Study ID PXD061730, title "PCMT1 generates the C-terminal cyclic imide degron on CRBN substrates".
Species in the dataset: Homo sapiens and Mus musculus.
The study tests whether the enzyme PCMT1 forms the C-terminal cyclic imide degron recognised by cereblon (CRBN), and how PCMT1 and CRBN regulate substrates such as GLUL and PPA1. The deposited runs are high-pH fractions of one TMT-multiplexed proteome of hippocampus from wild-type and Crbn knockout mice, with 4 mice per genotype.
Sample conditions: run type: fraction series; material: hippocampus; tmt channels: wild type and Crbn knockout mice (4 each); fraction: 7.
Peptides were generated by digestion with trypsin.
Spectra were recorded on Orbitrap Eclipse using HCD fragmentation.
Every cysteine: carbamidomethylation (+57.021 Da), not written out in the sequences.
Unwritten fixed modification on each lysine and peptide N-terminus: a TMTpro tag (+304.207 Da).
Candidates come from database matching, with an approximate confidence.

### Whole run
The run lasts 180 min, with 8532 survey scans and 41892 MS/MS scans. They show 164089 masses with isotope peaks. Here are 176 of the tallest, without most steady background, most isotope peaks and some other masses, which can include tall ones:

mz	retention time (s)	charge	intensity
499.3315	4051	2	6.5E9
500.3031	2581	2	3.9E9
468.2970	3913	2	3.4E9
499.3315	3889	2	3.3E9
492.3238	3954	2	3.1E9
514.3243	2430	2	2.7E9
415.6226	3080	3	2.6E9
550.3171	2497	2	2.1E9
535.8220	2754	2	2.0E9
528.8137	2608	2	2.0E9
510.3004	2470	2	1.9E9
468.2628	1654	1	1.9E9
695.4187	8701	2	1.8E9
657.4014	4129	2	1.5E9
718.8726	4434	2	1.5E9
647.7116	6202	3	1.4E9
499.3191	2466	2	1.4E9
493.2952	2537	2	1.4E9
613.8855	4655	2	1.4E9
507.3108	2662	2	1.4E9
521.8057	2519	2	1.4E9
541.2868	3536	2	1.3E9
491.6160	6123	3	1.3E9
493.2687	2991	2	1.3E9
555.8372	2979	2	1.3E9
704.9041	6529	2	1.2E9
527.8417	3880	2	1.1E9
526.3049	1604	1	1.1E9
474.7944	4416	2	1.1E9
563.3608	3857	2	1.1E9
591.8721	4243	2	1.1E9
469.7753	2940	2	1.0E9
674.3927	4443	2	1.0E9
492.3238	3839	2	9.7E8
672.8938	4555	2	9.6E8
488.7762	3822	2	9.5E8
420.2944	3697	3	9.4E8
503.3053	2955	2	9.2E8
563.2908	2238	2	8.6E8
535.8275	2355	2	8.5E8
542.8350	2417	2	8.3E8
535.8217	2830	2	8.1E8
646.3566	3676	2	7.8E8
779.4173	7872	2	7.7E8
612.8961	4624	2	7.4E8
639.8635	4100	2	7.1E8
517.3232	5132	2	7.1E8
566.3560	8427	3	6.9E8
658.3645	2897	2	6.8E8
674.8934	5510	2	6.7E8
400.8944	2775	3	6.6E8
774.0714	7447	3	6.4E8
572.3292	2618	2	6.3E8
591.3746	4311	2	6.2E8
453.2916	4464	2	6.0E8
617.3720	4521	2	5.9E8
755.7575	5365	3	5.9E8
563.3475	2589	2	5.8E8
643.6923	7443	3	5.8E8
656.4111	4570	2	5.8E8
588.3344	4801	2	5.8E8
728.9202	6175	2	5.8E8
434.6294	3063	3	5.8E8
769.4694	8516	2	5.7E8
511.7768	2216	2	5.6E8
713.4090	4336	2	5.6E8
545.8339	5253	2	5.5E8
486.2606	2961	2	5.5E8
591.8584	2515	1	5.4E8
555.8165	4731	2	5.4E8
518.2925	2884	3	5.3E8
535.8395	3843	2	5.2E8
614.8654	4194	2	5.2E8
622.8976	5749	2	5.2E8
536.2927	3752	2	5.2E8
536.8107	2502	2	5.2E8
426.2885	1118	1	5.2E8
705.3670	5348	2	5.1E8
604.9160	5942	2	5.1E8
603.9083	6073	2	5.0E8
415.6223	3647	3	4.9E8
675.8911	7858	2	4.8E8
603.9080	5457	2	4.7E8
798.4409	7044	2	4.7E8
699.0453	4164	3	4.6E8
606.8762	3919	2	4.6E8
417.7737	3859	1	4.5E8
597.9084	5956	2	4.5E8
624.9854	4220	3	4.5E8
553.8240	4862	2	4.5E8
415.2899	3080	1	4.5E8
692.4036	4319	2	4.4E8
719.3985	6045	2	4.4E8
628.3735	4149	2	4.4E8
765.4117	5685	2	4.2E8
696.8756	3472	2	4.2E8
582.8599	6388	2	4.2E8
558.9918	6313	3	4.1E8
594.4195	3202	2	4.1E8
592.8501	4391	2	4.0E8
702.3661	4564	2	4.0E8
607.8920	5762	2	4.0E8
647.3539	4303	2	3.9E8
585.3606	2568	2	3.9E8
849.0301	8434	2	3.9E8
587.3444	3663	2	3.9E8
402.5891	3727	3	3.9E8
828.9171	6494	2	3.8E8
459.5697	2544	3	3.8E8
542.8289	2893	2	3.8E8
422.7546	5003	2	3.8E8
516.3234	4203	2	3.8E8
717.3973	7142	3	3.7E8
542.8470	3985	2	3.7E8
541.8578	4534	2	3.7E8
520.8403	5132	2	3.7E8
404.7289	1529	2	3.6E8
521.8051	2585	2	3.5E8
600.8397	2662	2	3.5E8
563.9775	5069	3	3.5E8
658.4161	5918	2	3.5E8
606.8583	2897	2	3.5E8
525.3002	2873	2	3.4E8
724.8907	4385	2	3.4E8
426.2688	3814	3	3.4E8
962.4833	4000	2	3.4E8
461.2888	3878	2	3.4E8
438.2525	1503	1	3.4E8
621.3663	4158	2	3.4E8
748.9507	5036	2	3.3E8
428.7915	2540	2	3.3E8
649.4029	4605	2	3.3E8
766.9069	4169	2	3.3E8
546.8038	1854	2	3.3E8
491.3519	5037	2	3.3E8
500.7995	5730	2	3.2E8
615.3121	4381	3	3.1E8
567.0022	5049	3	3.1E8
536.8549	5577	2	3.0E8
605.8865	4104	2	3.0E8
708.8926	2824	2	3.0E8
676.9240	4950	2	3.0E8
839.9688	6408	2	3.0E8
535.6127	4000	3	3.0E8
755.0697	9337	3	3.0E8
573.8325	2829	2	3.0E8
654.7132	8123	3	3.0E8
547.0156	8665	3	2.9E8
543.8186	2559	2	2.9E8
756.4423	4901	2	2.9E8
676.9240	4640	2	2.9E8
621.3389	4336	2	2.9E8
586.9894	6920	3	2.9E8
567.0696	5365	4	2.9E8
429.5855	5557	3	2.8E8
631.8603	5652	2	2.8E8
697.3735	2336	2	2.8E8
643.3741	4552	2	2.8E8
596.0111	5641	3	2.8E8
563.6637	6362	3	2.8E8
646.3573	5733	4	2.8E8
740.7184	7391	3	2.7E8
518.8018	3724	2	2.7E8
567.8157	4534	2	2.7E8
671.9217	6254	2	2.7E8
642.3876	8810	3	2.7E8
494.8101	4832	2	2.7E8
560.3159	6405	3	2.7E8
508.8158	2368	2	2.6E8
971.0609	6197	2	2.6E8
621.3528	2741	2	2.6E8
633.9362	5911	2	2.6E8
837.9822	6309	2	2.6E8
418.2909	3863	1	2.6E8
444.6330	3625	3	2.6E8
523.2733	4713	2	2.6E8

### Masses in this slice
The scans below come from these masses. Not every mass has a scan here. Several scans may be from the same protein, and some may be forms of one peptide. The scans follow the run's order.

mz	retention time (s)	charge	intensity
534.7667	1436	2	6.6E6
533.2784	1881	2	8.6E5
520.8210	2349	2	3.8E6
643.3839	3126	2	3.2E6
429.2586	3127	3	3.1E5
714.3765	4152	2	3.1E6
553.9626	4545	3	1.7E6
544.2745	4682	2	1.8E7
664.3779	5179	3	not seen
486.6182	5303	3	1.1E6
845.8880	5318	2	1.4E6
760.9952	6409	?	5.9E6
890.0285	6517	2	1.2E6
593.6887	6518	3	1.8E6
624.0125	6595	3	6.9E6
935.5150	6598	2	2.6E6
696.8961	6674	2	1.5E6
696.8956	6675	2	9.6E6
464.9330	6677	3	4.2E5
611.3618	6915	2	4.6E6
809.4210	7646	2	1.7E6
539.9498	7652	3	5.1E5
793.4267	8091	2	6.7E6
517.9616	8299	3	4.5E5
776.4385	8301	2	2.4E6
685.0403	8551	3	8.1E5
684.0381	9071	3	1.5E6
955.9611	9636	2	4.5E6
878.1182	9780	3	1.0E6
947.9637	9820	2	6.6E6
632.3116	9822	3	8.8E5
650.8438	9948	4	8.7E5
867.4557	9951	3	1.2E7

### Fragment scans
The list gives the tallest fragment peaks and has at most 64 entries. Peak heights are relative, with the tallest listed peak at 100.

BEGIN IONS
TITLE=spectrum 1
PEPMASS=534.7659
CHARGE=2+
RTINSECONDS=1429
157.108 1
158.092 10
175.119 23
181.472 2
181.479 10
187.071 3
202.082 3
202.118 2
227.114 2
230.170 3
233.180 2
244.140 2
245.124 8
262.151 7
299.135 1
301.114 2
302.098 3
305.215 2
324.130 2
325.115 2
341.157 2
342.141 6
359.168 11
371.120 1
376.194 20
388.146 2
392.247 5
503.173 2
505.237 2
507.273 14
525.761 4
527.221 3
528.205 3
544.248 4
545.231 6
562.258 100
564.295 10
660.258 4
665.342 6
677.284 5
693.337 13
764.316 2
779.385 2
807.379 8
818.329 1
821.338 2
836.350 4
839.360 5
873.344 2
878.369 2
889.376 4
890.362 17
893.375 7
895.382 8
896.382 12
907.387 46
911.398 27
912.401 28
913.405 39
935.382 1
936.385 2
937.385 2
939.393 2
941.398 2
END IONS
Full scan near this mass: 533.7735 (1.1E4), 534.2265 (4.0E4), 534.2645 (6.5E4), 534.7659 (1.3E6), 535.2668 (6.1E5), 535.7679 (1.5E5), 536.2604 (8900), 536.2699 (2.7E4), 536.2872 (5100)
Peaks accounted for: y1 = 175.12 | y2 = 262.15 | y3 = 376.19 | y4 = 505.24 | y5 = 562.26 | y6 = 677.28 | b1 = 392.25 | b2 = 507.27 | b3 = 564.30 | b4 = 693.34 | b5 = 807.38 | y1-H2O = 157.11 | y1-NH3 = 158.09 | y2-H2O = 244.14 | y2-NH3 = 245.12 | y3-NH3 = 359.17 | y5-H2O = 544.25 | y5-NH3 = 545.23 | y6-NH3 = 660.26 | a4 = 665.34 | a5 = 779.39 | precursor-H2O++ = 525.76 | int(GE) = 187.07 | int(NS) = 202.08 | int(GEN) = 301.11 | int(DGE) = 302.10 | int(GENS) = 388.15 | cleaved tag = 305.22
First choice: SDGENSR, almost certain, 99%
From: IQ motif and Sec7 domain 2 (Iqsec2, D3Z5I6)

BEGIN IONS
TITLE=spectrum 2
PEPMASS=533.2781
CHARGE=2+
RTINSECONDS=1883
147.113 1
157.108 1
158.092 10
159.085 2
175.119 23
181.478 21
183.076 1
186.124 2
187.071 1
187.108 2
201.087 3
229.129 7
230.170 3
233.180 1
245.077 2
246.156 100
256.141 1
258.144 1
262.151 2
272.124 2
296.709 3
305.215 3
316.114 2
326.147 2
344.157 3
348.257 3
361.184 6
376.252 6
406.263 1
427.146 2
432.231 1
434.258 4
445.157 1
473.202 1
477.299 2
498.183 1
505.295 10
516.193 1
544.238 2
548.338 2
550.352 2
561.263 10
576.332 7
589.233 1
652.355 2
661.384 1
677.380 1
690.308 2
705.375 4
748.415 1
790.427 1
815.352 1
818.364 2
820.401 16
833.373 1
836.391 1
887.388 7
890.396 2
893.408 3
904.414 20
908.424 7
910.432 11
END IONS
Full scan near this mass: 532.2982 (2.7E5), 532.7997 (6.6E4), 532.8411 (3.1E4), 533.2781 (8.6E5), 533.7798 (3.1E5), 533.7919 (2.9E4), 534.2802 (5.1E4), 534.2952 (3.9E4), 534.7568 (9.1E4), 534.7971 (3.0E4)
Peaks accounted for: y1 = 175.12 | y2 = 246.16 | y3 = 361.18 | y5 = 561.26 | y6 = 690.31 | b1 = 376.25 | b2 = 505.30 | b3 = 576.33 | b4 = 705.38 | b5 = 820.40 | y1-H2O = 157.11 | y1-NH3 = 158.09 | y2-NH3 = 229.13 | y3-NH3 = 344.16 | y4-NH3 = 473.20 | y5-NH3 = 544.24 | a1 = 348.26 | a2 = 477.30 | a3 = 548.34 | a4 = 677.38 | int(EA-H2O) = 183.08 | int(DA) = 187.07 | int(EA) = 201.09 | int(ED) = 245.08 | int(AED) = 316.11 | int(EAED) = 445.16 | cleaved tag = 305.22
First choice: AEAEDAR, almost certain, 99%
From: C-Jun-amino-terminal kinase-interacting protein 4 (Spag9, Q58A65) (or a close relative)

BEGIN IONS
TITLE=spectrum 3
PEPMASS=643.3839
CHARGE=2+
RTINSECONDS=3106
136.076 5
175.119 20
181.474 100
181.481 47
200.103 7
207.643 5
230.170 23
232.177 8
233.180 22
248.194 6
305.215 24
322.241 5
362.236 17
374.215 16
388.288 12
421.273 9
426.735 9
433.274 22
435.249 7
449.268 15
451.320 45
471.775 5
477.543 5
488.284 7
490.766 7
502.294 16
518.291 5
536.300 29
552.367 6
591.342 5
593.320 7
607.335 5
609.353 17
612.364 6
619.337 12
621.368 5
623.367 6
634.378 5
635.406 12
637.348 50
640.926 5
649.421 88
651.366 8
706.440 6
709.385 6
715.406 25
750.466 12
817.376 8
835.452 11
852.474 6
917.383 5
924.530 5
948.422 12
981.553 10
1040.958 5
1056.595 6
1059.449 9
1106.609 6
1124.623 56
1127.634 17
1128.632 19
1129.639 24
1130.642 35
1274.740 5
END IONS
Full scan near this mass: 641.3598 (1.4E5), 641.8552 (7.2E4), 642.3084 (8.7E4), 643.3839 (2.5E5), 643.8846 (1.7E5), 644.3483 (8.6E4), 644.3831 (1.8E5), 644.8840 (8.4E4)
Peaks accounted for: y1 = 451.32 | y2 = 552.37 | y3 = 649.42 | y4 = 750.47 | y6 = 924.53 | b1 = 362.24 | b2 = 449.27 | b3 = 536.30 | b4 = 637.35 | b6 = 835.45 | b3-H2O = 518.29 | b4-H2O = 619.34 | a2 = 421.27 | a4 = 609.35 | precursor-H2O++ = 634.38 | cleaved tag = 305.22
First choice: GSSTPTK, almost certain, 99%
From: C-Jun-amino-terminal kinase-interacting protein 4 (Spag9, Q58A65)

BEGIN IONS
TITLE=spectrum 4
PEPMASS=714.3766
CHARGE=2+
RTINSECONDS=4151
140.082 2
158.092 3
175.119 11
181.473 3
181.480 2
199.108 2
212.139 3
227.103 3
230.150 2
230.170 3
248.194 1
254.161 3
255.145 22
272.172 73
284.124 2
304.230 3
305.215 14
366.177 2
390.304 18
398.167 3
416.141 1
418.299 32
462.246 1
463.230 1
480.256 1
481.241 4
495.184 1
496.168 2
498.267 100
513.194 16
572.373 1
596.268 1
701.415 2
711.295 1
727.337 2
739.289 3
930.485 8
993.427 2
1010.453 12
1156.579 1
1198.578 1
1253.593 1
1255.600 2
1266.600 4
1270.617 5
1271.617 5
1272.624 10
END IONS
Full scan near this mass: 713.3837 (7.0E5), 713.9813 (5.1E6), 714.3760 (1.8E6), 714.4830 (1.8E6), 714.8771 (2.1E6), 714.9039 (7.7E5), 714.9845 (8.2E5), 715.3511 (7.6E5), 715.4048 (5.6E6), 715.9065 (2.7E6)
Peaks accounted for: y1 = 175.12 | y2 = 272.17 | y4 = 498.27 | y6 = 727.34 | y9 = 1010.45 | b1 = 418.30 | b3 = 572.37 | b4 = 701.42 | b6 = 930.49 | b8 = 1156.58 | y1-NH3 = 158.09 | y2-H2O = 254.16 | y2-NH3 = 255.15 | y4-H2O = 480.26 | y4-NH3 = 481.24 | y5-NH3 = 596.27 | y9-NH3 = 993.43 | a1 = 390.30 | int(PE-CO) = 199.11 | int(PE) = 227.10 | int(PGE) = 284.12 | int(PGEN) = 398.17 | int(GEND) = 416.14 | int(PGEND) = 513.19 | cleaved tag = 305.22
First choice: LPGENDPEPR, almost certain, 99%
From: Receptor-type tyrosine-protein phosphatase N2 (Ptprn2, P80560)

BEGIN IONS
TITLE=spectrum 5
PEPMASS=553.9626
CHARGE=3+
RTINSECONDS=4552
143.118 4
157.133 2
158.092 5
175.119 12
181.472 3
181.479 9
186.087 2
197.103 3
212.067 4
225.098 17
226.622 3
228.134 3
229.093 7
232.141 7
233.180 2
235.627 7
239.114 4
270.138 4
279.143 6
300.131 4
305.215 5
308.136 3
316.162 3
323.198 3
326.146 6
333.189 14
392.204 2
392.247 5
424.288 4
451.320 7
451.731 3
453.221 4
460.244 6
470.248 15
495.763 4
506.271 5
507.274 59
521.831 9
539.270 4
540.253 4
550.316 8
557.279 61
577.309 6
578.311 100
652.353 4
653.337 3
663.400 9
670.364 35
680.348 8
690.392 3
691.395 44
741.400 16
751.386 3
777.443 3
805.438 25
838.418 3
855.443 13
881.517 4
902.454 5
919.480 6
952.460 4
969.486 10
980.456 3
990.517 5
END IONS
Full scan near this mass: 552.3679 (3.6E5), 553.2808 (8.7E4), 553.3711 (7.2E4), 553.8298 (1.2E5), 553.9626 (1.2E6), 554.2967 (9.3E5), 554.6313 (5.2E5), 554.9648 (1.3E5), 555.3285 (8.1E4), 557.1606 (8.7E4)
Peaks accounted for: y1 = 175.12 | y2 = 232.14 | y3 = 333.19 | y4 = 470.25 | y4++ = 235.63 | y5 = 557.28 | y5++ = 279.14 | y6 = 670.36 | y7 = 741.40 | y8 = 855.44 | y9 = 969.49 | y11++ = 577.31 | b1 = 392.25 | b2 = 507.27 | b3 = 578.31 | b4 = 691.40 | b5 = 805.44 | b6 = 919.48 | b7 = 990.52 | y1-NH3 = 158.09 | y3-NH3 = 316.16 | y4-NH3 = 453.22 | y4-H2O++ = 226.62 | y5-H2O = 539.27 | y5-NH3 = 540.25 | y5-H2O++ = 270.14 | y6-H2O = 652.35 | y6-NH3 = 653.34 | y8-NH3 = 838.42 | y9-NH3 = 952.46 | b6-NH3 = 902.45 | a3 = 550.32 | a4 = 663.40 | a5 = 777.44 | int(NA) = 186.09 | int(SH-CO) = 197.10 | int(SH) = 225.10 | int(LN) = 228.13 | int(NN) = 229.09 | int(HT) = 239.11 | int(NNA) = 300.13 | int(SHT-H2O) = 308.14 | int(SHT) = 326.15 | cleaved tag = 305.22
First choice: SDALNNAISHTGR, almost certain, 99%
From: Sorting nexin-33 (Snx33, Q4VAA7)

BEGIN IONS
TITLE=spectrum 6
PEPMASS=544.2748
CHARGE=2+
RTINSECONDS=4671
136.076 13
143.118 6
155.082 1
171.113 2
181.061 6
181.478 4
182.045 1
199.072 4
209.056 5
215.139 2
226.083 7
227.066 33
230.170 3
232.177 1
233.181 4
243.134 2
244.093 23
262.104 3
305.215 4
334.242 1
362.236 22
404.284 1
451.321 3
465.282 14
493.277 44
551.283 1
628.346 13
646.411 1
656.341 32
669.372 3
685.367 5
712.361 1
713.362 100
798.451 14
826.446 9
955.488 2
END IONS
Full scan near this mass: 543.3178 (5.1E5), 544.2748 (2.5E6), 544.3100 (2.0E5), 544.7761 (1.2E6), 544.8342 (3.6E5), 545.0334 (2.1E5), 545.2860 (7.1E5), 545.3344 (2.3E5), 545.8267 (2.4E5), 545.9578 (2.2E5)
Peaks accounted for: y2 = 262.10 | b1 = 362.24 | b2 = 493.28 | b3 = 656.34 | b4 = 713.36 | b5 = 826.45 | b6 = 955.49 | y2-H2O = 244.09 | a1 = 334.24 | a2 = 465.28 | a3 = 628.35 | a4 = 685.37 | a5 = 798.45 | int(GI-CO) = 143.12 | int(GI) = 171.11 | int(IE-CO) = 215.14 | int(IE) = 243.13 | immonium Y = 136.08 | cleaved tag = 305.22
First choice: GMYGIEN, almost certain, 98%
From: L-lactate dehydrogenase B chain (Ldhb, P16125)

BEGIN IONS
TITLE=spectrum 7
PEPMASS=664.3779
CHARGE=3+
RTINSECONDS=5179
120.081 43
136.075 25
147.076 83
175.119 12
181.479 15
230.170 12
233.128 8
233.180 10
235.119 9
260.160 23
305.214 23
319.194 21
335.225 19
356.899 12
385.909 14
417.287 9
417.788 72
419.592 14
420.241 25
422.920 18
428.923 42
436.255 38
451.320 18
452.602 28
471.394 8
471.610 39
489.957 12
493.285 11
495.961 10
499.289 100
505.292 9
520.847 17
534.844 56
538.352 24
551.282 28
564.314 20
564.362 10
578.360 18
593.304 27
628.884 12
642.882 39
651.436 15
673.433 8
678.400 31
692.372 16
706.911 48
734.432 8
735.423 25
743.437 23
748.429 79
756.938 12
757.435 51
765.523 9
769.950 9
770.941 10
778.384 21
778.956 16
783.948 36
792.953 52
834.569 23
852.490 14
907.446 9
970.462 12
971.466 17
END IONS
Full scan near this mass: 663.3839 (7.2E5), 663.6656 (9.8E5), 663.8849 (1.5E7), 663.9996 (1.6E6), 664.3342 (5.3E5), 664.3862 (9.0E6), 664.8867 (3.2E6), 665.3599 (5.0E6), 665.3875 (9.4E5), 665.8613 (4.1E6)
Peaks accounted for: y1 = 147.08 | y2 = 260.16 | b2 = 834.57 | b2++ = 417.79 | b4++ = 534.84 | b5++ = 578.36 | b6++ = 642.88 | b7++ = 678.40 | b8++ = 706.91 | b9++ = 757.44 | b10++ = 792.95 | b9-H2O++ = 748.43 | b10-H2O++ = 783.95 | int(PH) = 235.12 | immonium F = 120.08 | cleaved tag = 305.21
First choice: PKPHSEAGTAFIQ, almost certain, 99%
From: Pyruvate kinase PKM (Pkm, P52480)

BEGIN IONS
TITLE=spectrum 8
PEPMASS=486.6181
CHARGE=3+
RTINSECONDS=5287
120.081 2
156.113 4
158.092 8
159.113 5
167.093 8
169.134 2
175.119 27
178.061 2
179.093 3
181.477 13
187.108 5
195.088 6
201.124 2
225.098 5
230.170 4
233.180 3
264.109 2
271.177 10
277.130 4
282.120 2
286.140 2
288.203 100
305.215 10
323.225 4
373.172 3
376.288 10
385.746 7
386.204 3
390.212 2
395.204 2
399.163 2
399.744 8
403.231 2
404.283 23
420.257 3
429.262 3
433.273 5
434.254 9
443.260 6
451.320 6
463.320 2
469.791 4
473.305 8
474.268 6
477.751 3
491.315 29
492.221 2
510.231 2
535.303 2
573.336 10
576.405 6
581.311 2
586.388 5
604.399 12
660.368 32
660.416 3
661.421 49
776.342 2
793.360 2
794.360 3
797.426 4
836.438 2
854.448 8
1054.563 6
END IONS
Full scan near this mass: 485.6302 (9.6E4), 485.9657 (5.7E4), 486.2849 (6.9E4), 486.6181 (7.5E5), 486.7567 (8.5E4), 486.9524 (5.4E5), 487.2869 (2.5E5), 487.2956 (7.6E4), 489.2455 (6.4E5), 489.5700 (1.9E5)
Peaks accounted for: y1 = 175.12 | y2 = 288.20 | y3 = 403.23 | y4 = 474.27 | y5 = 573.34 | y6 = 660.37 | y7 = 797.43 | y8 = 854.45 | y10 = 1054.56 | b1 = 404.28 | b2 = 491.32 | b3 = 604.40 | b4 = 661.42 | b5++ = 399.74 | b6++ = 443.26 | y1-NH3 = 158.09 | y2-NH3 = 271.18 | y3-NH3 = 386.20 | y7-H2O++ = 390.21 | y8-H2O = 836.44 | b2-H2O = 473.31 | b3-H2O = 586.39 | b6-H2O++ = 434.25 | a1 = 376.29 | a2 = 463.32 | a3 = 576.41 | int(SV-CO) = 159.11 | int(GH-CO) = 167.09 | int(SV) = 187.11 | int(GH) = 195.09 | int(SL) = 201.12 | int(HS) = 225.10 | int(GHS-H2O) = 264.11 | int(GHS) = 282.12 | int(VAD) = 286.14 | int(SVAD) = 373.17 | int(SLGH) = 395.20 | cleaved tag = 305.22
First choice: VSLGHSVADLR, almost certain, 99%
From: N-acetylglucosamine-6-phosphate deacetylase (Amdhd2, Q8JZV7)

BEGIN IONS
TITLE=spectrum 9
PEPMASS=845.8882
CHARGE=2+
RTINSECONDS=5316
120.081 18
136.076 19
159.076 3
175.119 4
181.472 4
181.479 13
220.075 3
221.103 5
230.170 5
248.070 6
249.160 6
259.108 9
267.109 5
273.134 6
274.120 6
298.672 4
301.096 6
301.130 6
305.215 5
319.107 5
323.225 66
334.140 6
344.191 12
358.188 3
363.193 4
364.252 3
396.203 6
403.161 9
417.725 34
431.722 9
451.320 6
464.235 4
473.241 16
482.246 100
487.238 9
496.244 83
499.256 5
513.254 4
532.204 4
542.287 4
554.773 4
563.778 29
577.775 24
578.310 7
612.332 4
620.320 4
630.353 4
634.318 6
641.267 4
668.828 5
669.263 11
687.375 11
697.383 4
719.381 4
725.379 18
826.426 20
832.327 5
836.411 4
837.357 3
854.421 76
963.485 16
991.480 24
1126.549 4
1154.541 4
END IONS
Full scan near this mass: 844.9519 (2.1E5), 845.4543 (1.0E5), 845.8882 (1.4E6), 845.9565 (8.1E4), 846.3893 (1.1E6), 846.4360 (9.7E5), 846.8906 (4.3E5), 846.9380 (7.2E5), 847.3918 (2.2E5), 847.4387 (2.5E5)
Peaks accounted for: -
First choice: not identified

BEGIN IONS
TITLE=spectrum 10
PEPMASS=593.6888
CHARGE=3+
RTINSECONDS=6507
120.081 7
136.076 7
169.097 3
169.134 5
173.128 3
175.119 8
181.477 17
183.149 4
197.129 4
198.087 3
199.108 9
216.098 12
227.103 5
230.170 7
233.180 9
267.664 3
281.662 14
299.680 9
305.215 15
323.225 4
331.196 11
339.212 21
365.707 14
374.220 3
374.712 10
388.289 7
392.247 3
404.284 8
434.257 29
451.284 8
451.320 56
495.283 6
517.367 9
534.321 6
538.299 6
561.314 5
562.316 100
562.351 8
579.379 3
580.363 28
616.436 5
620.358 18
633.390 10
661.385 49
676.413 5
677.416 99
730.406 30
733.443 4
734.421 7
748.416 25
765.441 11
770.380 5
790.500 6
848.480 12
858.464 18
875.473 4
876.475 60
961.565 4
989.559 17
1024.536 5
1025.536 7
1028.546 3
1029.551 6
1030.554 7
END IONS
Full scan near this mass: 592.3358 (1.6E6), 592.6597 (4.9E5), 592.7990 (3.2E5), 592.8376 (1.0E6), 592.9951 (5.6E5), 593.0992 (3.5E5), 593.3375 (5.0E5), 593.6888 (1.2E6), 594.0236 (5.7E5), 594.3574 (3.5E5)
Peaks accounted for: y1 = 451.32 | y2 = 580.36 | y3 = 677.42 | y3++ = 339.21 | y4 = 790.50 | b1 = 434.26 | b2 = 562.32 | b3 = 661.39 | b4 = 748.42 | b5 = 876.48 | b6 = 989.56 | y2-H2O = 562.35 | b4-H2O = 730.41 | b5-H2O = 858.46 | a2 = 534.32 | a3 = 633.39 | a5 = 848.48 | a6 = 961.57 | int(SQ-H2O) = 198.09 | int(PE-CO) = 199.11 | int(SQ) = 216.10 | int(PE) = 227.10 | cleaved tag = 305.22
First choice: EQVSQLLPEK, almost certain, 99%
From: Deoxynucleoside triphosphate triphosphohydrolase SAMHD1 (Samhd1, Q60710)

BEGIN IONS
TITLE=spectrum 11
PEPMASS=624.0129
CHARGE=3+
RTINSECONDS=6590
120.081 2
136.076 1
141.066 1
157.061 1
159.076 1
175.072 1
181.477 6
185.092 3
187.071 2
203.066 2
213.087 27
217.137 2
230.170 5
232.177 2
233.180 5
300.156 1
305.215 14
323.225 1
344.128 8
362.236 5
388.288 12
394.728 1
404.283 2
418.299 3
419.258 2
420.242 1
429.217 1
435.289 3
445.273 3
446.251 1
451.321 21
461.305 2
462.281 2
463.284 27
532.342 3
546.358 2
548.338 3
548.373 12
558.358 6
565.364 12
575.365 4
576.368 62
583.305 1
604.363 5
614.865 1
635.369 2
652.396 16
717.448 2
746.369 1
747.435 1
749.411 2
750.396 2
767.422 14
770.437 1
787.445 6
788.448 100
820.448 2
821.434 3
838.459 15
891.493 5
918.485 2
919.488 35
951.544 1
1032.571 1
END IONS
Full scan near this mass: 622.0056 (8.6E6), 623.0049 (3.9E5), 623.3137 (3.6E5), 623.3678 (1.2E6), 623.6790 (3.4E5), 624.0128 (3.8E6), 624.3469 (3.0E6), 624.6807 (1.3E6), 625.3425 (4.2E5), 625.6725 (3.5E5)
Peaks accounted for: y1 = 451.32 | y2 = 565.36 | y3 = 652.40 | y4 = 767.42 | y5 = 838.46 | y6 = 951.54 | b1 = 362.24 | b2 = 463.28 | b3 = 576.37 | b5 = 788.45 | b6 = 919.49 | b7 = 1032.57 | y2-NH3 = 548.34 | y3-NH3 = 635.37 | y4-H2O = 749.41 | y4-NH3 = 750.40 | y5-H2O = 820.45 | y5-NH3 = 821.43 | b2-H2O = 445.27 | b3-H2O = 558.36 | b5-H2O = 770.44 | a2 = 435.29 | a3 = 548.37 | a6 = 891.49 | int(AD-CO) = 159.08 | int(DS-CO) = 175.07 | int(PD-CO) = 185.09 | int(AD) = 187.07 | int(DS) = 203.07 | int(PD) = 213.09 | int(IAD) = 300.16 | int(PDM) = 344.13 | cleaved tag = 305.22
First choice: GTIPDMIADSNK, almost certain, 99%
From: NEDD8-activating enzyme E1 regulatory subunit (Nae1, Q8VBW6)

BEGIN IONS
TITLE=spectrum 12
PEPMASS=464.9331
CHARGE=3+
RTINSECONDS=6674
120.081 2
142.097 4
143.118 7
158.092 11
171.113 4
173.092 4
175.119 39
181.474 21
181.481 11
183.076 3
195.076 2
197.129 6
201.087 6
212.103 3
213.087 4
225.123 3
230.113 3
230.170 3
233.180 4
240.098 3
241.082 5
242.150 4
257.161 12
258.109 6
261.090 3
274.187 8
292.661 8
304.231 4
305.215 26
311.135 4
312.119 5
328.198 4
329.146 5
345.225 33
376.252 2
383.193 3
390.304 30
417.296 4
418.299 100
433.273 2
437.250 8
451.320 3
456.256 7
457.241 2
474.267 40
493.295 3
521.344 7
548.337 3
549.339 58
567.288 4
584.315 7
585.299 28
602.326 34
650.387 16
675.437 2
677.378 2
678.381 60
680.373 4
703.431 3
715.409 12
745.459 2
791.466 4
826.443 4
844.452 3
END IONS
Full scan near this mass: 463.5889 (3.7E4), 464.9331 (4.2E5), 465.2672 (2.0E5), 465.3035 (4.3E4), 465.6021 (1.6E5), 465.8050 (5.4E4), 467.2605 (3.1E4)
Peaks accounted for: y1 = 175.12 | y2 = 274.19 | y3 = 345.23 | y4 = 474.27 | y5 = 602.33 | y6 = 715.41 | y7 = 844.45 | b1 = 418.30 | b2 = 549.34 | b3 = 678.38 | b4 = 791.47 | y1-NH3 = 158.09 | y2-NH3 = 257.16 | y3-NH3 = 328.20 | y4-H2O = 456.26 | y4-NH3 = 457.24 | y5-H2O = 584.32 | y5-NH3 = 585.30 | y5-H2O++ = 292.66 | y7-H2O = 826.44 | a1 = 390.30 | a2 = 521.34 | a3 = 650.39 | int(AV-CO) = 143.12 | int(AV) = 171.11 | int(EA-CO) = 173.09 | int(EA-H2O) = 183.08 | int(EA) = 201.09 | int(QE-CO) = 230.11 | int(QE-H2O) = 240.10 | int(LQ) = 242.15 | int(QE) = 258.11 | int(ME) = 261.09 | int(QEA-H2O) = 311.14 | int(QEA) = 329.15 | cleaved tag = 305.22
First choice: LMELQEAVR, almost certain, 99%
From: C-Jun-amino-terminal kinase-interacting protein 4 (Spag9, Q58A65) (or a close relative)

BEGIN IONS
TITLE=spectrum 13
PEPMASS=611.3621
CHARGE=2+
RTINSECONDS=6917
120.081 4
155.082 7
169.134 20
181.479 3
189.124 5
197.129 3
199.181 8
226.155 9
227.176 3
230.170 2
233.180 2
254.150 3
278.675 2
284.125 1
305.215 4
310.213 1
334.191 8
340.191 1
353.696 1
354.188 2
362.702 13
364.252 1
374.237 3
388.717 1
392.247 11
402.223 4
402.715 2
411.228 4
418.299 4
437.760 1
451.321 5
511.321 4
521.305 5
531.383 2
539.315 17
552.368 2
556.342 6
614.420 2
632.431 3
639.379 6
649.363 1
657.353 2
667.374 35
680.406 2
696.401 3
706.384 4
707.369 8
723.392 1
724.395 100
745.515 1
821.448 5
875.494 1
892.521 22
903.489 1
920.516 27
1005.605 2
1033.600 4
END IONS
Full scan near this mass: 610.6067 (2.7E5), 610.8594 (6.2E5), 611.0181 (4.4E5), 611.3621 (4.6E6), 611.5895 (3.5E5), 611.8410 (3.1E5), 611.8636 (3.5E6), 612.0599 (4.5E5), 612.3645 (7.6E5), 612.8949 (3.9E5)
Peaks accounted for: y2 = 189.12 | b1 = 392.25 | b2 = 539.32 | b3 = 667.37 | b4 = 724.40 | b5 = 821.45 | b6 = 920.52 | b7 = 1033.60 | b2-H2O = 521.31 | b3-H2O = 649.36 | b4-H2O = 706.38 | b4-NH3 = 707.37 | b6-NH3 = 903.49 | a1 = 364.25 | a2 = 511.32 | a3 = 639.38 | a4 = 696.40 | a6 = 892.52 | a7 = 1005.61 | int(GP) = 155.08 | int(PV-CO) = 169.13 | int(PV) = 197.13 | int(LI-CO) = 199.18 | int(LI) = 227.18 | int(GPV) = 254.15 | int(PVL) = 310.21 | immonium F = 120.08 | cleaved tag = 305.22
First choice: SFQGPVLIG, almost certain, 99%
From: Succinate--CoA ligase [ADP-forming] subunit beta, mitochondrial (Sucla2, Q9Z2I9)

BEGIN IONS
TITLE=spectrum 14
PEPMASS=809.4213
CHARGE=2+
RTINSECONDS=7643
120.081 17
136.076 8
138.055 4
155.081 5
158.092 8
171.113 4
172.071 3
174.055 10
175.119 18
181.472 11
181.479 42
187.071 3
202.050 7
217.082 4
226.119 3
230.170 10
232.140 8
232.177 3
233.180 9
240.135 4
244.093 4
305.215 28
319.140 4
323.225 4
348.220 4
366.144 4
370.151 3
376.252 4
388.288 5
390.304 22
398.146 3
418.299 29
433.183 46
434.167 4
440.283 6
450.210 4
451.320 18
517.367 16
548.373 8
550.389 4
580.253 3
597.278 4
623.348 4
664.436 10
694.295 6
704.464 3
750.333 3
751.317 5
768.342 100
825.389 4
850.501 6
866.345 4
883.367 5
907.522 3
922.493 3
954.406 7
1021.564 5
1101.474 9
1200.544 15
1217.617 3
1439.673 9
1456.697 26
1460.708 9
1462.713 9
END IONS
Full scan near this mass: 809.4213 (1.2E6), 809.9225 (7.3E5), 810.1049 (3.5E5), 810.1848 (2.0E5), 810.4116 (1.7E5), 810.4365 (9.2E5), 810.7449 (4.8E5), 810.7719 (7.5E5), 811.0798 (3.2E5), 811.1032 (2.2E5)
Peaks accounted for: y1 = 175.12 | y2 = 232.14 | y3 = 450.21 | y4 = 597.28 | y6 = 768.34 | y7 = 883.37 | y8 = 954.41 | y9 = 1101.47 | y10 = 1200.54 | b1 = 418.30 | b2 = 517.37 | b3 = 664.44 | b5 = 850.50 | b6 = 907.52 | b7 = 1021.56 | y1-NH3 = 158.09 | y3-NH3 = 433.18 | y4-NH3 = 580.25 | y5-NH3 = 694.30 | y6-NH3 = 751.32 | y7-NH3 = 866.35 | a1 = 390.30 | int(GN) = 172.07 | int(AD) = 187.07 | int(ADG) = 244.09 | int(GNF) = 319.14 | int(FW[Dioxidation]) = 366.14 | int(DGNF) = 434.17 | immonium F = 120.08 | cleaved tag = 305.22
First choice: IVFADGNFW[Dioxidation]GR, highly likely, 90%
From: Ornithine aminotransferase, mitochondrial (Oat, P29758)

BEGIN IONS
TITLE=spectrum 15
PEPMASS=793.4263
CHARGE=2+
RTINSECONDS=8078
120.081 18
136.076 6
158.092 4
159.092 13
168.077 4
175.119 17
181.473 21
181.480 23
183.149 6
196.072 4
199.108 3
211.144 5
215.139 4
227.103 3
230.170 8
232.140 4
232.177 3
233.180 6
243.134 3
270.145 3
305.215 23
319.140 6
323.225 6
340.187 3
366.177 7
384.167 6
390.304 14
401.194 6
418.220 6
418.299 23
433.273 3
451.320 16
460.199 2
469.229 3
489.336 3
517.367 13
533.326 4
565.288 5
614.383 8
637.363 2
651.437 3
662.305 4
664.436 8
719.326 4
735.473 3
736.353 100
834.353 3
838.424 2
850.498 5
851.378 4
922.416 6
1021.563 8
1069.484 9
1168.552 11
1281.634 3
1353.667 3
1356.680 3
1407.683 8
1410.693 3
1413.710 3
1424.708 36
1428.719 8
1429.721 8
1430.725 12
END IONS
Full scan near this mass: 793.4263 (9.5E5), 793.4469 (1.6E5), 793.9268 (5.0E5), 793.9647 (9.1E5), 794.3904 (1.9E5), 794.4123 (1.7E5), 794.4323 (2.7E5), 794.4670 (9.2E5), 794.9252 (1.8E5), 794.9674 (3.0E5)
Relative to scan 14, the neutral mass is about 31.99 Da lighter. Shared peaks include scan 14's b1, b2, b3, b5, b7, y1 and y2. Shifted by that mass: that scan's y3 to 418.22, y4 to 565.29, y6 to 736.35, y7 to 851.38, y8 to 922.42.
Peaks accounted for: y1 = 175.12 | y2 = 232.14 | y3 = 418.22 | y4 = 565.29 | y6 = 736.35 | y7 = 851.38 | y8 = 922.42 | y9 = 1069.48 | y10 = 1168.55 | b1 = 418.30 | b2 = 517.37 | b3 = 664.44 | b4 = 735.47 | b5 = 850.50 | b7 = 1021.56 | y1-NH3 = 158.09 | y3-NH3 = 401.19 | y5-NH3 = 662.31 | y6-NH3 = 719.33 | y7-NH3 = 834.35 | a1 = 390.30 | int(GNF) = 319.14 | immonium F = 120.08 | immonium W = 159.09 | cleaved tag = 305.22
First choice: IVFADGNFWGR, almost certain, 99%
From: Ornithine aminotransferase, mitochondrial (Oat, P29758)

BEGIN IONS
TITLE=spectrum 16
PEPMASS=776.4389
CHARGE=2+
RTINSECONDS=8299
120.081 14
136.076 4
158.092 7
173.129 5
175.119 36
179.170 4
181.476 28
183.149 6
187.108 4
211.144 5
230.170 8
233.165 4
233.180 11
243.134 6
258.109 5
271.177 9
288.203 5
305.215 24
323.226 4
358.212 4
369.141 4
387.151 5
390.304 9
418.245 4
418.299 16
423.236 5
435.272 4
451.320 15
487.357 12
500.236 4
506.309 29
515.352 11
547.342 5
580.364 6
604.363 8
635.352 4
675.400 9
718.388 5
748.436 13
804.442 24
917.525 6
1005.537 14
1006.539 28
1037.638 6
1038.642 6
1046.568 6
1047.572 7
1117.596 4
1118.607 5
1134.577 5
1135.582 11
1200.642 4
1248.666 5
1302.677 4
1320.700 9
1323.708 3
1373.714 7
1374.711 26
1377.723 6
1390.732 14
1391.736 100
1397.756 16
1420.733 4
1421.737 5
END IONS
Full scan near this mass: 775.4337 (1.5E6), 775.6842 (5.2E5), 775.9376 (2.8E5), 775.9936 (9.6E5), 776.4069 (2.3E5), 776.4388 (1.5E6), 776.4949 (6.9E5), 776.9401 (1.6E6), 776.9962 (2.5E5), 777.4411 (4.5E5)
Peaks accounted for: y1 = 175.12 | y2 = 288.20 | y3 = 435.27 | y4 = 506.31 | y5 = 635.35 | y6 = 748.44 | y9 = 1005.54 | y10 = 1134.58 | b1 = 418.30 | b2 = 547.34 | b3 = 604.36 | b4 = 675.40 | b5 = 804.44 | b6 = 917.53 | b7 = 1046.57 | b8 = 1117.60 | y1-NH3 = 158.09 | y2-NH3 = 271.18 | y3-NH3 = 418.25 | a1 = 390.30 | int(EGA) = 258.11 | int(EGAE) = 387.15 | immonium F = 120.08 | cleaved tag = 305.22 | b7 13C = 1047.57 | b8 13C = 1118.61
First choice: LEGAEIEAFLR, almost certain, 99%
From: 1-phosphatidylinositol 4,5-bisphosphate phosphodiesterase delta-3 (Plcd3, Q8K2J0)

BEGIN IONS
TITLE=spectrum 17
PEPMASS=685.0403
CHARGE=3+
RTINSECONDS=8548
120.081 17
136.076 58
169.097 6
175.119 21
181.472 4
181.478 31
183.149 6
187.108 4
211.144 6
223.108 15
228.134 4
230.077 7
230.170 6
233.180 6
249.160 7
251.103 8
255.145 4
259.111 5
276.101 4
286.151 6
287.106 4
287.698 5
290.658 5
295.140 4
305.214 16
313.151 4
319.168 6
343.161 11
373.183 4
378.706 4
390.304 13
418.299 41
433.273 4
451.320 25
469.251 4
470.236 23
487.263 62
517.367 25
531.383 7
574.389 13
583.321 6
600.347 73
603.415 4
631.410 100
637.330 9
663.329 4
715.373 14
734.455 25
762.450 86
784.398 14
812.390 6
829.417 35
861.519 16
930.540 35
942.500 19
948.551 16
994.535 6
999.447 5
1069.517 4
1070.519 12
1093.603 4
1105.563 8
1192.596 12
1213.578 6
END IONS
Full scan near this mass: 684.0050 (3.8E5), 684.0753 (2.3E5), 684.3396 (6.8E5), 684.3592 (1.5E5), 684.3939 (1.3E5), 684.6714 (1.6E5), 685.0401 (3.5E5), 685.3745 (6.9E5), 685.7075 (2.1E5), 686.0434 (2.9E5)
Peaks accounted for: y1 = 175.12 | y4 = 487.26 | y5 = 600.35 | y6 = 715.37 | y7 = 829.42 | y8 = 942.50 | y9 = 1105.56 | y10 = 1192.60 | b1 = 418.30 | b2 = 517.37 | b3 = 574.39 | b4 = 631.41 | b5 = 762.45 | b6 = 861.52 | b7 = 948.55 | y2-NH3 = 286.15 | y3-NH3 = 373.18 | y4-H2O = 469.25 | y4-NH3 = 470.24 | y5-NH3 = 583.32 | y7-NH3 = 812.39 | y11-H2O++ = 637.33 | b7-H2O = 930.54 | b8-H2O = 1093.60 | a1 = 390.30 | a4 = 603.42 | a5 = 734.46 | int(VS-H2O) = 169.10 | int(LP-CO) = 183.15 | int(VS) = 187.11 | int(LP) = 211.14 | int(SY-CO) = 223.11 | int(LN) = 228.13 | int(ND) = 230.08 | int(SY) = 251.10 | int(PSQ-H2O) = 295.14 | int(PSQ) = 313.15 | int(LND) = 343.16 | immonium Y = 136.08 | cleaved tag = 305.21
First choice: LVGGMVSYLNDLPSQR, almost certain, 99%
From: Peroxisomal acyl-coenzyme A oxidase 1 (Acox1, Q9R0H0)

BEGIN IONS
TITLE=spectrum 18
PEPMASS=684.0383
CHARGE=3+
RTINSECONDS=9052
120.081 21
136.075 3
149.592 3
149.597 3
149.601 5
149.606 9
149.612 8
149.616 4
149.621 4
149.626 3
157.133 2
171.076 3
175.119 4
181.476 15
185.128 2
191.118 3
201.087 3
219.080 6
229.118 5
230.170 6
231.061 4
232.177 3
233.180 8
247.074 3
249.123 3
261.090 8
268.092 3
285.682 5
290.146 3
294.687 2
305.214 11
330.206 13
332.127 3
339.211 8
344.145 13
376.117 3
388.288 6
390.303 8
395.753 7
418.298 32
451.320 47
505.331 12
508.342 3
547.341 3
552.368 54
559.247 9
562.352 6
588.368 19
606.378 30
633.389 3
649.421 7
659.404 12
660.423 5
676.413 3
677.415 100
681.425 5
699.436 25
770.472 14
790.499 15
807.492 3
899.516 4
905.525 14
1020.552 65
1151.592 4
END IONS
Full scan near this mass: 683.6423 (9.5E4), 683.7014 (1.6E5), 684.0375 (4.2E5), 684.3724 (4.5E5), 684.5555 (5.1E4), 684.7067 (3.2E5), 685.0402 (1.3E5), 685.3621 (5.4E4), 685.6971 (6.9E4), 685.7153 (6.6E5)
Peaks accounted for: y1 = 451.32 | y2 = 552.37 | y3 = 699.44 | y4 = 770.47 | y5 = 899.52 | b1 = 418.30 | b2 = 505.33 | b3 = 606.38 | b4 = 677.42 | b5 = 790.50 | b6 = 905.53 | b7 = 1020.55 | b8 = 1151.59 | y3-H2O = 681.43 | b3-H2O = 588.37 | b4-H2O = 659.40 | a1 = 390.30 | a4 = 649.42 | int(AI-CO) = 157.13 | int(AI) = 185.13 | int(EA) = 201.09 | int(DM-CO) = 219.08 | int(ID) = 229.12 | int(DD) = 231.06 | int(DM) = 247.07 | int(FT) = 249.12 | int(ME) = 261.09 | int(MEA) = 332.13 | int(IDD) = 344.15 | int(DME) = 376.12 | immonium F = 120.08 | cleaved tag = 305.21
First choice: ISTAIDDMEAFTK, almost certain, 99%
From: Deoxynucleoside triphosphate triphosphohydrolase SAMHD1 (Samhd1, Q60710)

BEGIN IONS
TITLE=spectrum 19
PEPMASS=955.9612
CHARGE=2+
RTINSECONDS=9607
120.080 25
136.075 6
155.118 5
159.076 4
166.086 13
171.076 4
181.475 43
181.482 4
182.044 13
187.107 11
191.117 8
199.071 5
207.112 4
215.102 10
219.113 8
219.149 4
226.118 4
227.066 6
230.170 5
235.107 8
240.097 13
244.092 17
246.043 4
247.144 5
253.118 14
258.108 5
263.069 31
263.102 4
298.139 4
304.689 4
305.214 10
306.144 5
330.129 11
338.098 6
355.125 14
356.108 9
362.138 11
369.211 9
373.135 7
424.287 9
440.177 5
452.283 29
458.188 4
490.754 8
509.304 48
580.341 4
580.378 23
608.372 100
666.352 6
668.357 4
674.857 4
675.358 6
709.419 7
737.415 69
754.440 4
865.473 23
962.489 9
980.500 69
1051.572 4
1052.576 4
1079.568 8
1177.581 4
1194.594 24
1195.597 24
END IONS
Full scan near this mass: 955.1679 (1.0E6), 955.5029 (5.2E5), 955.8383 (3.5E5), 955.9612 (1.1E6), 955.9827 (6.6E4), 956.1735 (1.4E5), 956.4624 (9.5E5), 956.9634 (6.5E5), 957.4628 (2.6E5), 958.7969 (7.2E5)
Peaks accounted for: y1 = 166.09 | y2 = 253.12 | b1 = 452.28 | b2 = 509.30 | b3 = 608.37 | b4 = 737.42 | b5 = 865.47 | b6 = 980.50 | b7 = 1079.57 | b8 = 1194.59 | y2-H2O = 235.11 | y3-H2O = 306.14 | b6-H2O = 962.49 | a1 = 424.29 | a3 = 580.38 | a4 = 709.42 | a7 = 1051.57 | int(AS) = 159.08 | int(DV-CO) = 187.11 | int(FA-CO) = 191.12 | int(DV) = 215.10 | int(FA) = 219.11 | int(VF-CO) = 219.15 | int(EQ-H2O) = 240.10 | int(QD) = 244.09 | int(VF) = 247.14 | int(EQ) = 258.11 | int(DM[Oxidation]) = 263.07 | int(DVD) = 330.13 | int(EQD-H2O) = 355.13 | int(VDM[Oxidation]) = 362.14 | int(EQD) = 373.14 | int(QDVD) = 458.19 | immonium F = 120.08 | cleaved tag = 305.21 | a7 13C = 1052.58 | b8 13C = 1195.60
First choice: FGVEQDVDM[Oxidation]VFASF, almost certain, 99%
From: Pyruvate kinase PKM (Pkm, P52480)

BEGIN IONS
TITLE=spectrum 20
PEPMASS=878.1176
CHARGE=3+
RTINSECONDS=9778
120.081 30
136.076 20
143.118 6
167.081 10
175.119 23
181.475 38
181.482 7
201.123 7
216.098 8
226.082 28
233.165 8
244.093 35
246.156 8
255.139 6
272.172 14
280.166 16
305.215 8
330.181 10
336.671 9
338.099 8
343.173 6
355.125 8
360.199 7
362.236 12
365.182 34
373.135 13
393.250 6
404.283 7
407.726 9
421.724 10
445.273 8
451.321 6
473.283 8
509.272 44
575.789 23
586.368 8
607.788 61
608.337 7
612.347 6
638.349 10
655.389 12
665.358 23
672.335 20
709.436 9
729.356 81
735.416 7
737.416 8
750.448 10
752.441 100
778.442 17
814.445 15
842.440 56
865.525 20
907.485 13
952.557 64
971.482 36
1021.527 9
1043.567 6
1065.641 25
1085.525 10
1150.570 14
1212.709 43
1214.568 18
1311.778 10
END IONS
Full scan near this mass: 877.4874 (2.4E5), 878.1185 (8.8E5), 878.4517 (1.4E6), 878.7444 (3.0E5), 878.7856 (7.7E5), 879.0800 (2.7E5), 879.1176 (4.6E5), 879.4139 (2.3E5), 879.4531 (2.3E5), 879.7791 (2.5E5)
Peaks accounted for: y1 = 175.12 | y2 = 246.16 | y3 = 360.20 | y4 = 473.28 | y5 = 586.37 | y9 = 1043.57 | b1 = 362.24 | y3-NH3 = 343.17 | immonium F = 120.08 | immonium Y = 136.08 | cleaved tag = 305.22
First choice: GM[Dioxidation]YGIENEVFLSLPCILNAR, less likely, 35%
From: L-lactate dehydrogenase B chain (Ldhb, P16125), if the peptide is right

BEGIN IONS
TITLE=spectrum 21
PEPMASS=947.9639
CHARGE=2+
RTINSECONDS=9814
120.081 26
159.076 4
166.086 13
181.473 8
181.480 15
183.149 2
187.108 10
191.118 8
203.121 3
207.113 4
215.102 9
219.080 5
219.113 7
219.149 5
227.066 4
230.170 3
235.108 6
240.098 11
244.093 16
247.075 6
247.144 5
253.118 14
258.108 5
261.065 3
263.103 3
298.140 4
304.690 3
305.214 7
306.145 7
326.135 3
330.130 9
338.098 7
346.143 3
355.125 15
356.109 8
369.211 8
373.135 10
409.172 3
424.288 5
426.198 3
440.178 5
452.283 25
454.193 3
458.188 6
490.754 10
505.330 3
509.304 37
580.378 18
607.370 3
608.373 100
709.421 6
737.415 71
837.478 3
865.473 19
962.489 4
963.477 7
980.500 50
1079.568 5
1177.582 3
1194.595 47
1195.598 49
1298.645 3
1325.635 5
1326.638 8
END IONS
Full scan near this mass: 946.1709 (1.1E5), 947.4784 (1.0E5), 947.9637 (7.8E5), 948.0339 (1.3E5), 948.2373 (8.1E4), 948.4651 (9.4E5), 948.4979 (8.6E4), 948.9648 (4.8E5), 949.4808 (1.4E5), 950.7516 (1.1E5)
Against scan 19, this peptide measures about 15.99 Da lighter. The peaks in common include scan 19's b3, b4, b5, b6, b7, b8, y1 and y2.
Peaks accounted for: y1 = 166.09 | y2 = 253.12 | b1 = 452.28 | b2 = 509.30 | b3 = 608.37 | b4 = 737.42 | b5 = 865.47 | b6 = 980.50 | b7 = 1079.57 | b8 = 1194.60 | b9 = 1325.64 | y2-H2O = 235.11 | y3-H2O = 306.15 | b6-H2O = 962.49 | b6-NH3 = 963.48 | a1 = 424.29 | a3 = 580.38 | a4 = 709.42 | a5 = 837.48 | int(AS) = 159.08 | int(DV-CO) = 187.11 | int(FA-CO) = 191.12 | int(DV) = 215.10 | int(DM-CO) = 219.08 | int(FA) = 219.11 | int(VF-CO) = 219.15 | int(EQ-H2O) = 240.10 | int(QD) = 244.09 | int(DM) = 247.08 | int(VF) = 247.14 | int(EQ) = 258.11 | int(DVD) = 330.13 | int(VDM) = 346.14 | int(EQD-H2O) = 355.13 | int(EQD) = 373.14 | int(QDVD) = 458.19 | immonium F = 120.08 | cleaved tag = 305.21 | b8 13C = 1195.60 | b9 13C = 1326.64
First choice: FGVEQDVDMVFASF, almost certain, 99%
From: Pyruvate kinase PKM (Pkm, P52480)

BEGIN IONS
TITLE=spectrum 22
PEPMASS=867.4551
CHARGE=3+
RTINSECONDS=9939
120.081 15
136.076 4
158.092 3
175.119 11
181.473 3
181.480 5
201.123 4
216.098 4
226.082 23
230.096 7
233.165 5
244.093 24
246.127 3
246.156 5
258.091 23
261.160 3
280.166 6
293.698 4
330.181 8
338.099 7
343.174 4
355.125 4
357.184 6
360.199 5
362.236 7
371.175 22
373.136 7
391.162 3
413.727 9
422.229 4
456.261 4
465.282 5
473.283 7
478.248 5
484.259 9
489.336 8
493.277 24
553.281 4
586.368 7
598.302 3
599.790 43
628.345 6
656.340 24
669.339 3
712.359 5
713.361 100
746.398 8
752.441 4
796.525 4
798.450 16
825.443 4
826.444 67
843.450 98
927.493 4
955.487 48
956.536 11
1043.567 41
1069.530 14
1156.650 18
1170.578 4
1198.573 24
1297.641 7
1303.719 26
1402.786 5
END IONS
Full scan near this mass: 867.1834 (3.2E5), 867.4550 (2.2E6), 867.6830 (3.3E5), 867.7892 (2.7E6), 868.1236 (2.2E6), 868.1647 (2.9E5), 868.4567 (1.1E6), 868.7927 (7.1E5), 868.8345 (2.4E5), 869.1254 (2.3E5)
Compared with scan 6, this peptide measures about 1512.81 Da heavier. Shared peaks include scan 6's b1, b2, b3, b4, b5 and b6.
Peaks accounted for: y1 = 175.12 | y2 = 246.16 | y3 = 360.20 | y4 = 473.28 | y5 = 586.37 | y6 = 746.40 | y7 = 843.45 | y7++ = 422.23 | y8 = 956.54 | y9 = 1043.57 | y10 = 1156.65 | y11 = 1303.72 | y12 = 1402.79 | b1 = 362.24 | b2 = 493.28 | b3 = 656.34 | b4 = 713.36 | b5 = 826.44 | b6 = 955.49 | b7 = 1069.53 | b8 = 1198.57 | b9 = 1297.64 | y1-NH3 = 158.09 | y3-NH3 = 343.17 | y4-NH3 = 456.26 | a2 = 465.28 | a3 = 628.35 | a5 = 798.45 | a6 = 927.49 | a8 = 1170.58 | int(LS) = 201.12 | int(EN-CO) = 216.10 | int(EN-H2O) = 226.08 | int(PC-CO) = 230.10 | int(FL-CO) = 233.17 | int(EN) = 244.09 | int(PC) = 258.09 | int(FL) = 261.16 | int(ENE-H2O) = 355.13 | int(LPC) = 371.18 | int(ENE) = 373.14 | int(LPCI) = 484.26 | int(PCILN) = 598.30 | int(PCILNA) = 669.34 | immonium F = 120.08 | immonium Y = 136.08
First choice: GMYGIENEVFLSLPCILNAR, almost certain, 99%
From: L-lactate dehydrogenase B chain (Ldhb, P16125)

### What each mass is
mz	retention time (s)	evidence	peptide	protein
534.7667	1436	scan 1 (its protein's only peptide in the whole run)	SDGENSR	Iqsec2 (rests on one peptide)
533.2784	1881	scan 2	AEAEDAR	Spag9 (or a close relative)
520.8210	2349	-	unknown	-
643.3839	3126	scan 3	GSSTPTK	Spag9
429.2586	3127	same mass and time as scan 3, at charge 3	GSSTPTK	Spag9
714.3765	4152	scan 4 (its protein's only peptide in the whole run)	LPGENDPEPR	Ptprn2 (rests on one peptide)
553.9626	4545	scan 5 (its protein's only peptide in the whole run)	SDALNNAISHTGR	Snx33 (rests on one peptide)
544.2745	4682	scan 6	GMYGIEN	Ldhb
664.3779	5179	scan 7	PKPHSEAGTAFIQ	Pkm
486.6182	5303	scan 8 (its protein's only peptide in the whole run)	VSLGHSVADLR	Amdhd2 (rests on one peptide)
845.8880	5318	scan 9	unknown	-
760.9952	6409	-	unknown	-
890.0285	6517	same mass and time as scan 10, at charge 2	EQVSQLLPEK	Samhd1
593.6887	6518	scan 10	EQVSQLLPEK	Samhd1
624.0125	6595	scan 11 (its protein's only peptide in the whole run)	GTIPDMIADSNK	Nae1 (rests on one peptide)
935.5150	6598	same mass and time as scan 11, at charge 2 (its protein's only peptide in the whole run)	GTIPDMIADSNK	Nae1 (rests on one peptide)
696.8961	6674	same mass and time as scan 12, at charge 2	LMELQEAVR	Spag9 (or a close relative)
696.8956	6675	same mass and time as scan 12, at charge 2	LMELQEAVR	Spag9 (or a close relative)
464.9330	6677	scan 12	LMELQEAVR	Spag9 (or a close relative)
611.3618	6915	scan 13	SFQGPVLIG	Sucla2
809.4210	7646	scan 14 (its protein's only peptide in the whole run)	IVFADGNFW[Dioxidation]GR	Oat (rests on one peptide)
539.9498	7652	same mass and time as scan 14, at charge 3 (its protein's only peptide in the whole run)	IVFADGNFW[Dioxidation]GR	Oat (rests on one peptide)
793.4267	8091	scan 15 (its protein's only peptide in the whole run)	IVFADGNFWGR	Oat (rests on one peptide)
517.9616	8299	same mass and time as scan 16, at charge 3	LEGAEIEAFLR	Plcd3
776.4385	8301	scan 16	LEGAEIEAFLR	Plcd3
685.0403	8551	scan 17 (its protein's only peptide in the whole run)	LVGGMVSYLNDLPSQR	Acox1 (rests on one peptide)
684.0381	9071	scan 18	ISTAIDDMEAFTK	Samhd1
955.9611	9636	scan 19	FGVEQDVDM[Oxidation]VFASF	Pkm
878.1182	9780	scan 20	GM[Dioxidation]YGIENEVFLSLPCILNAR (only a guess)	Ldhb, if the peptide is right
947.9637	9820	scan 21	FGVEQDVDMVFASF	Pkm
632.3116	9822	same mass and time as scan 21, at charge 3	FGVEQDVDMVFASF	Pkm
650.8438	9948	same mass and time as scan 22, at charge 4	GMYGIENEVFLSLPCILNAR	Ldhb
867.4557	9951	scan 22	GMYGIENEVFLSLPCILNAR	Ldhb

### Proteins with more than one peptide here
- Scans 2, 3 and 12: 3 peptides of C-Jun-amino-terminal kinase-interacting protein 4 (Spag9, Q58A65). These scans cover residues 362-368, 478-484 and 522-530 of its 1321 residues. 2 of the peptides could also come from a close relative.
- Scans 6 and 22: 2 peptides of L-lactate dehydrogenase B chain (Ldhb, P16125). These scans cover residues 280-299 of its 334 residues. Scan 20 may belong here too.
- Scans 7, 19 and 21: 2 peptides of Pyruvate kinase PKM (Pkm, P52480). These scans cover residues 2-14 and 231-244 of its 531 residues.
- Scans 10 and 18: 2 peptides of Deoxynucleoside triphosphate triphosphohydrolase SAMHD1 (Samhd1, Q60710). These scans cover residues 452-464 and 577-586 of its 658 residues.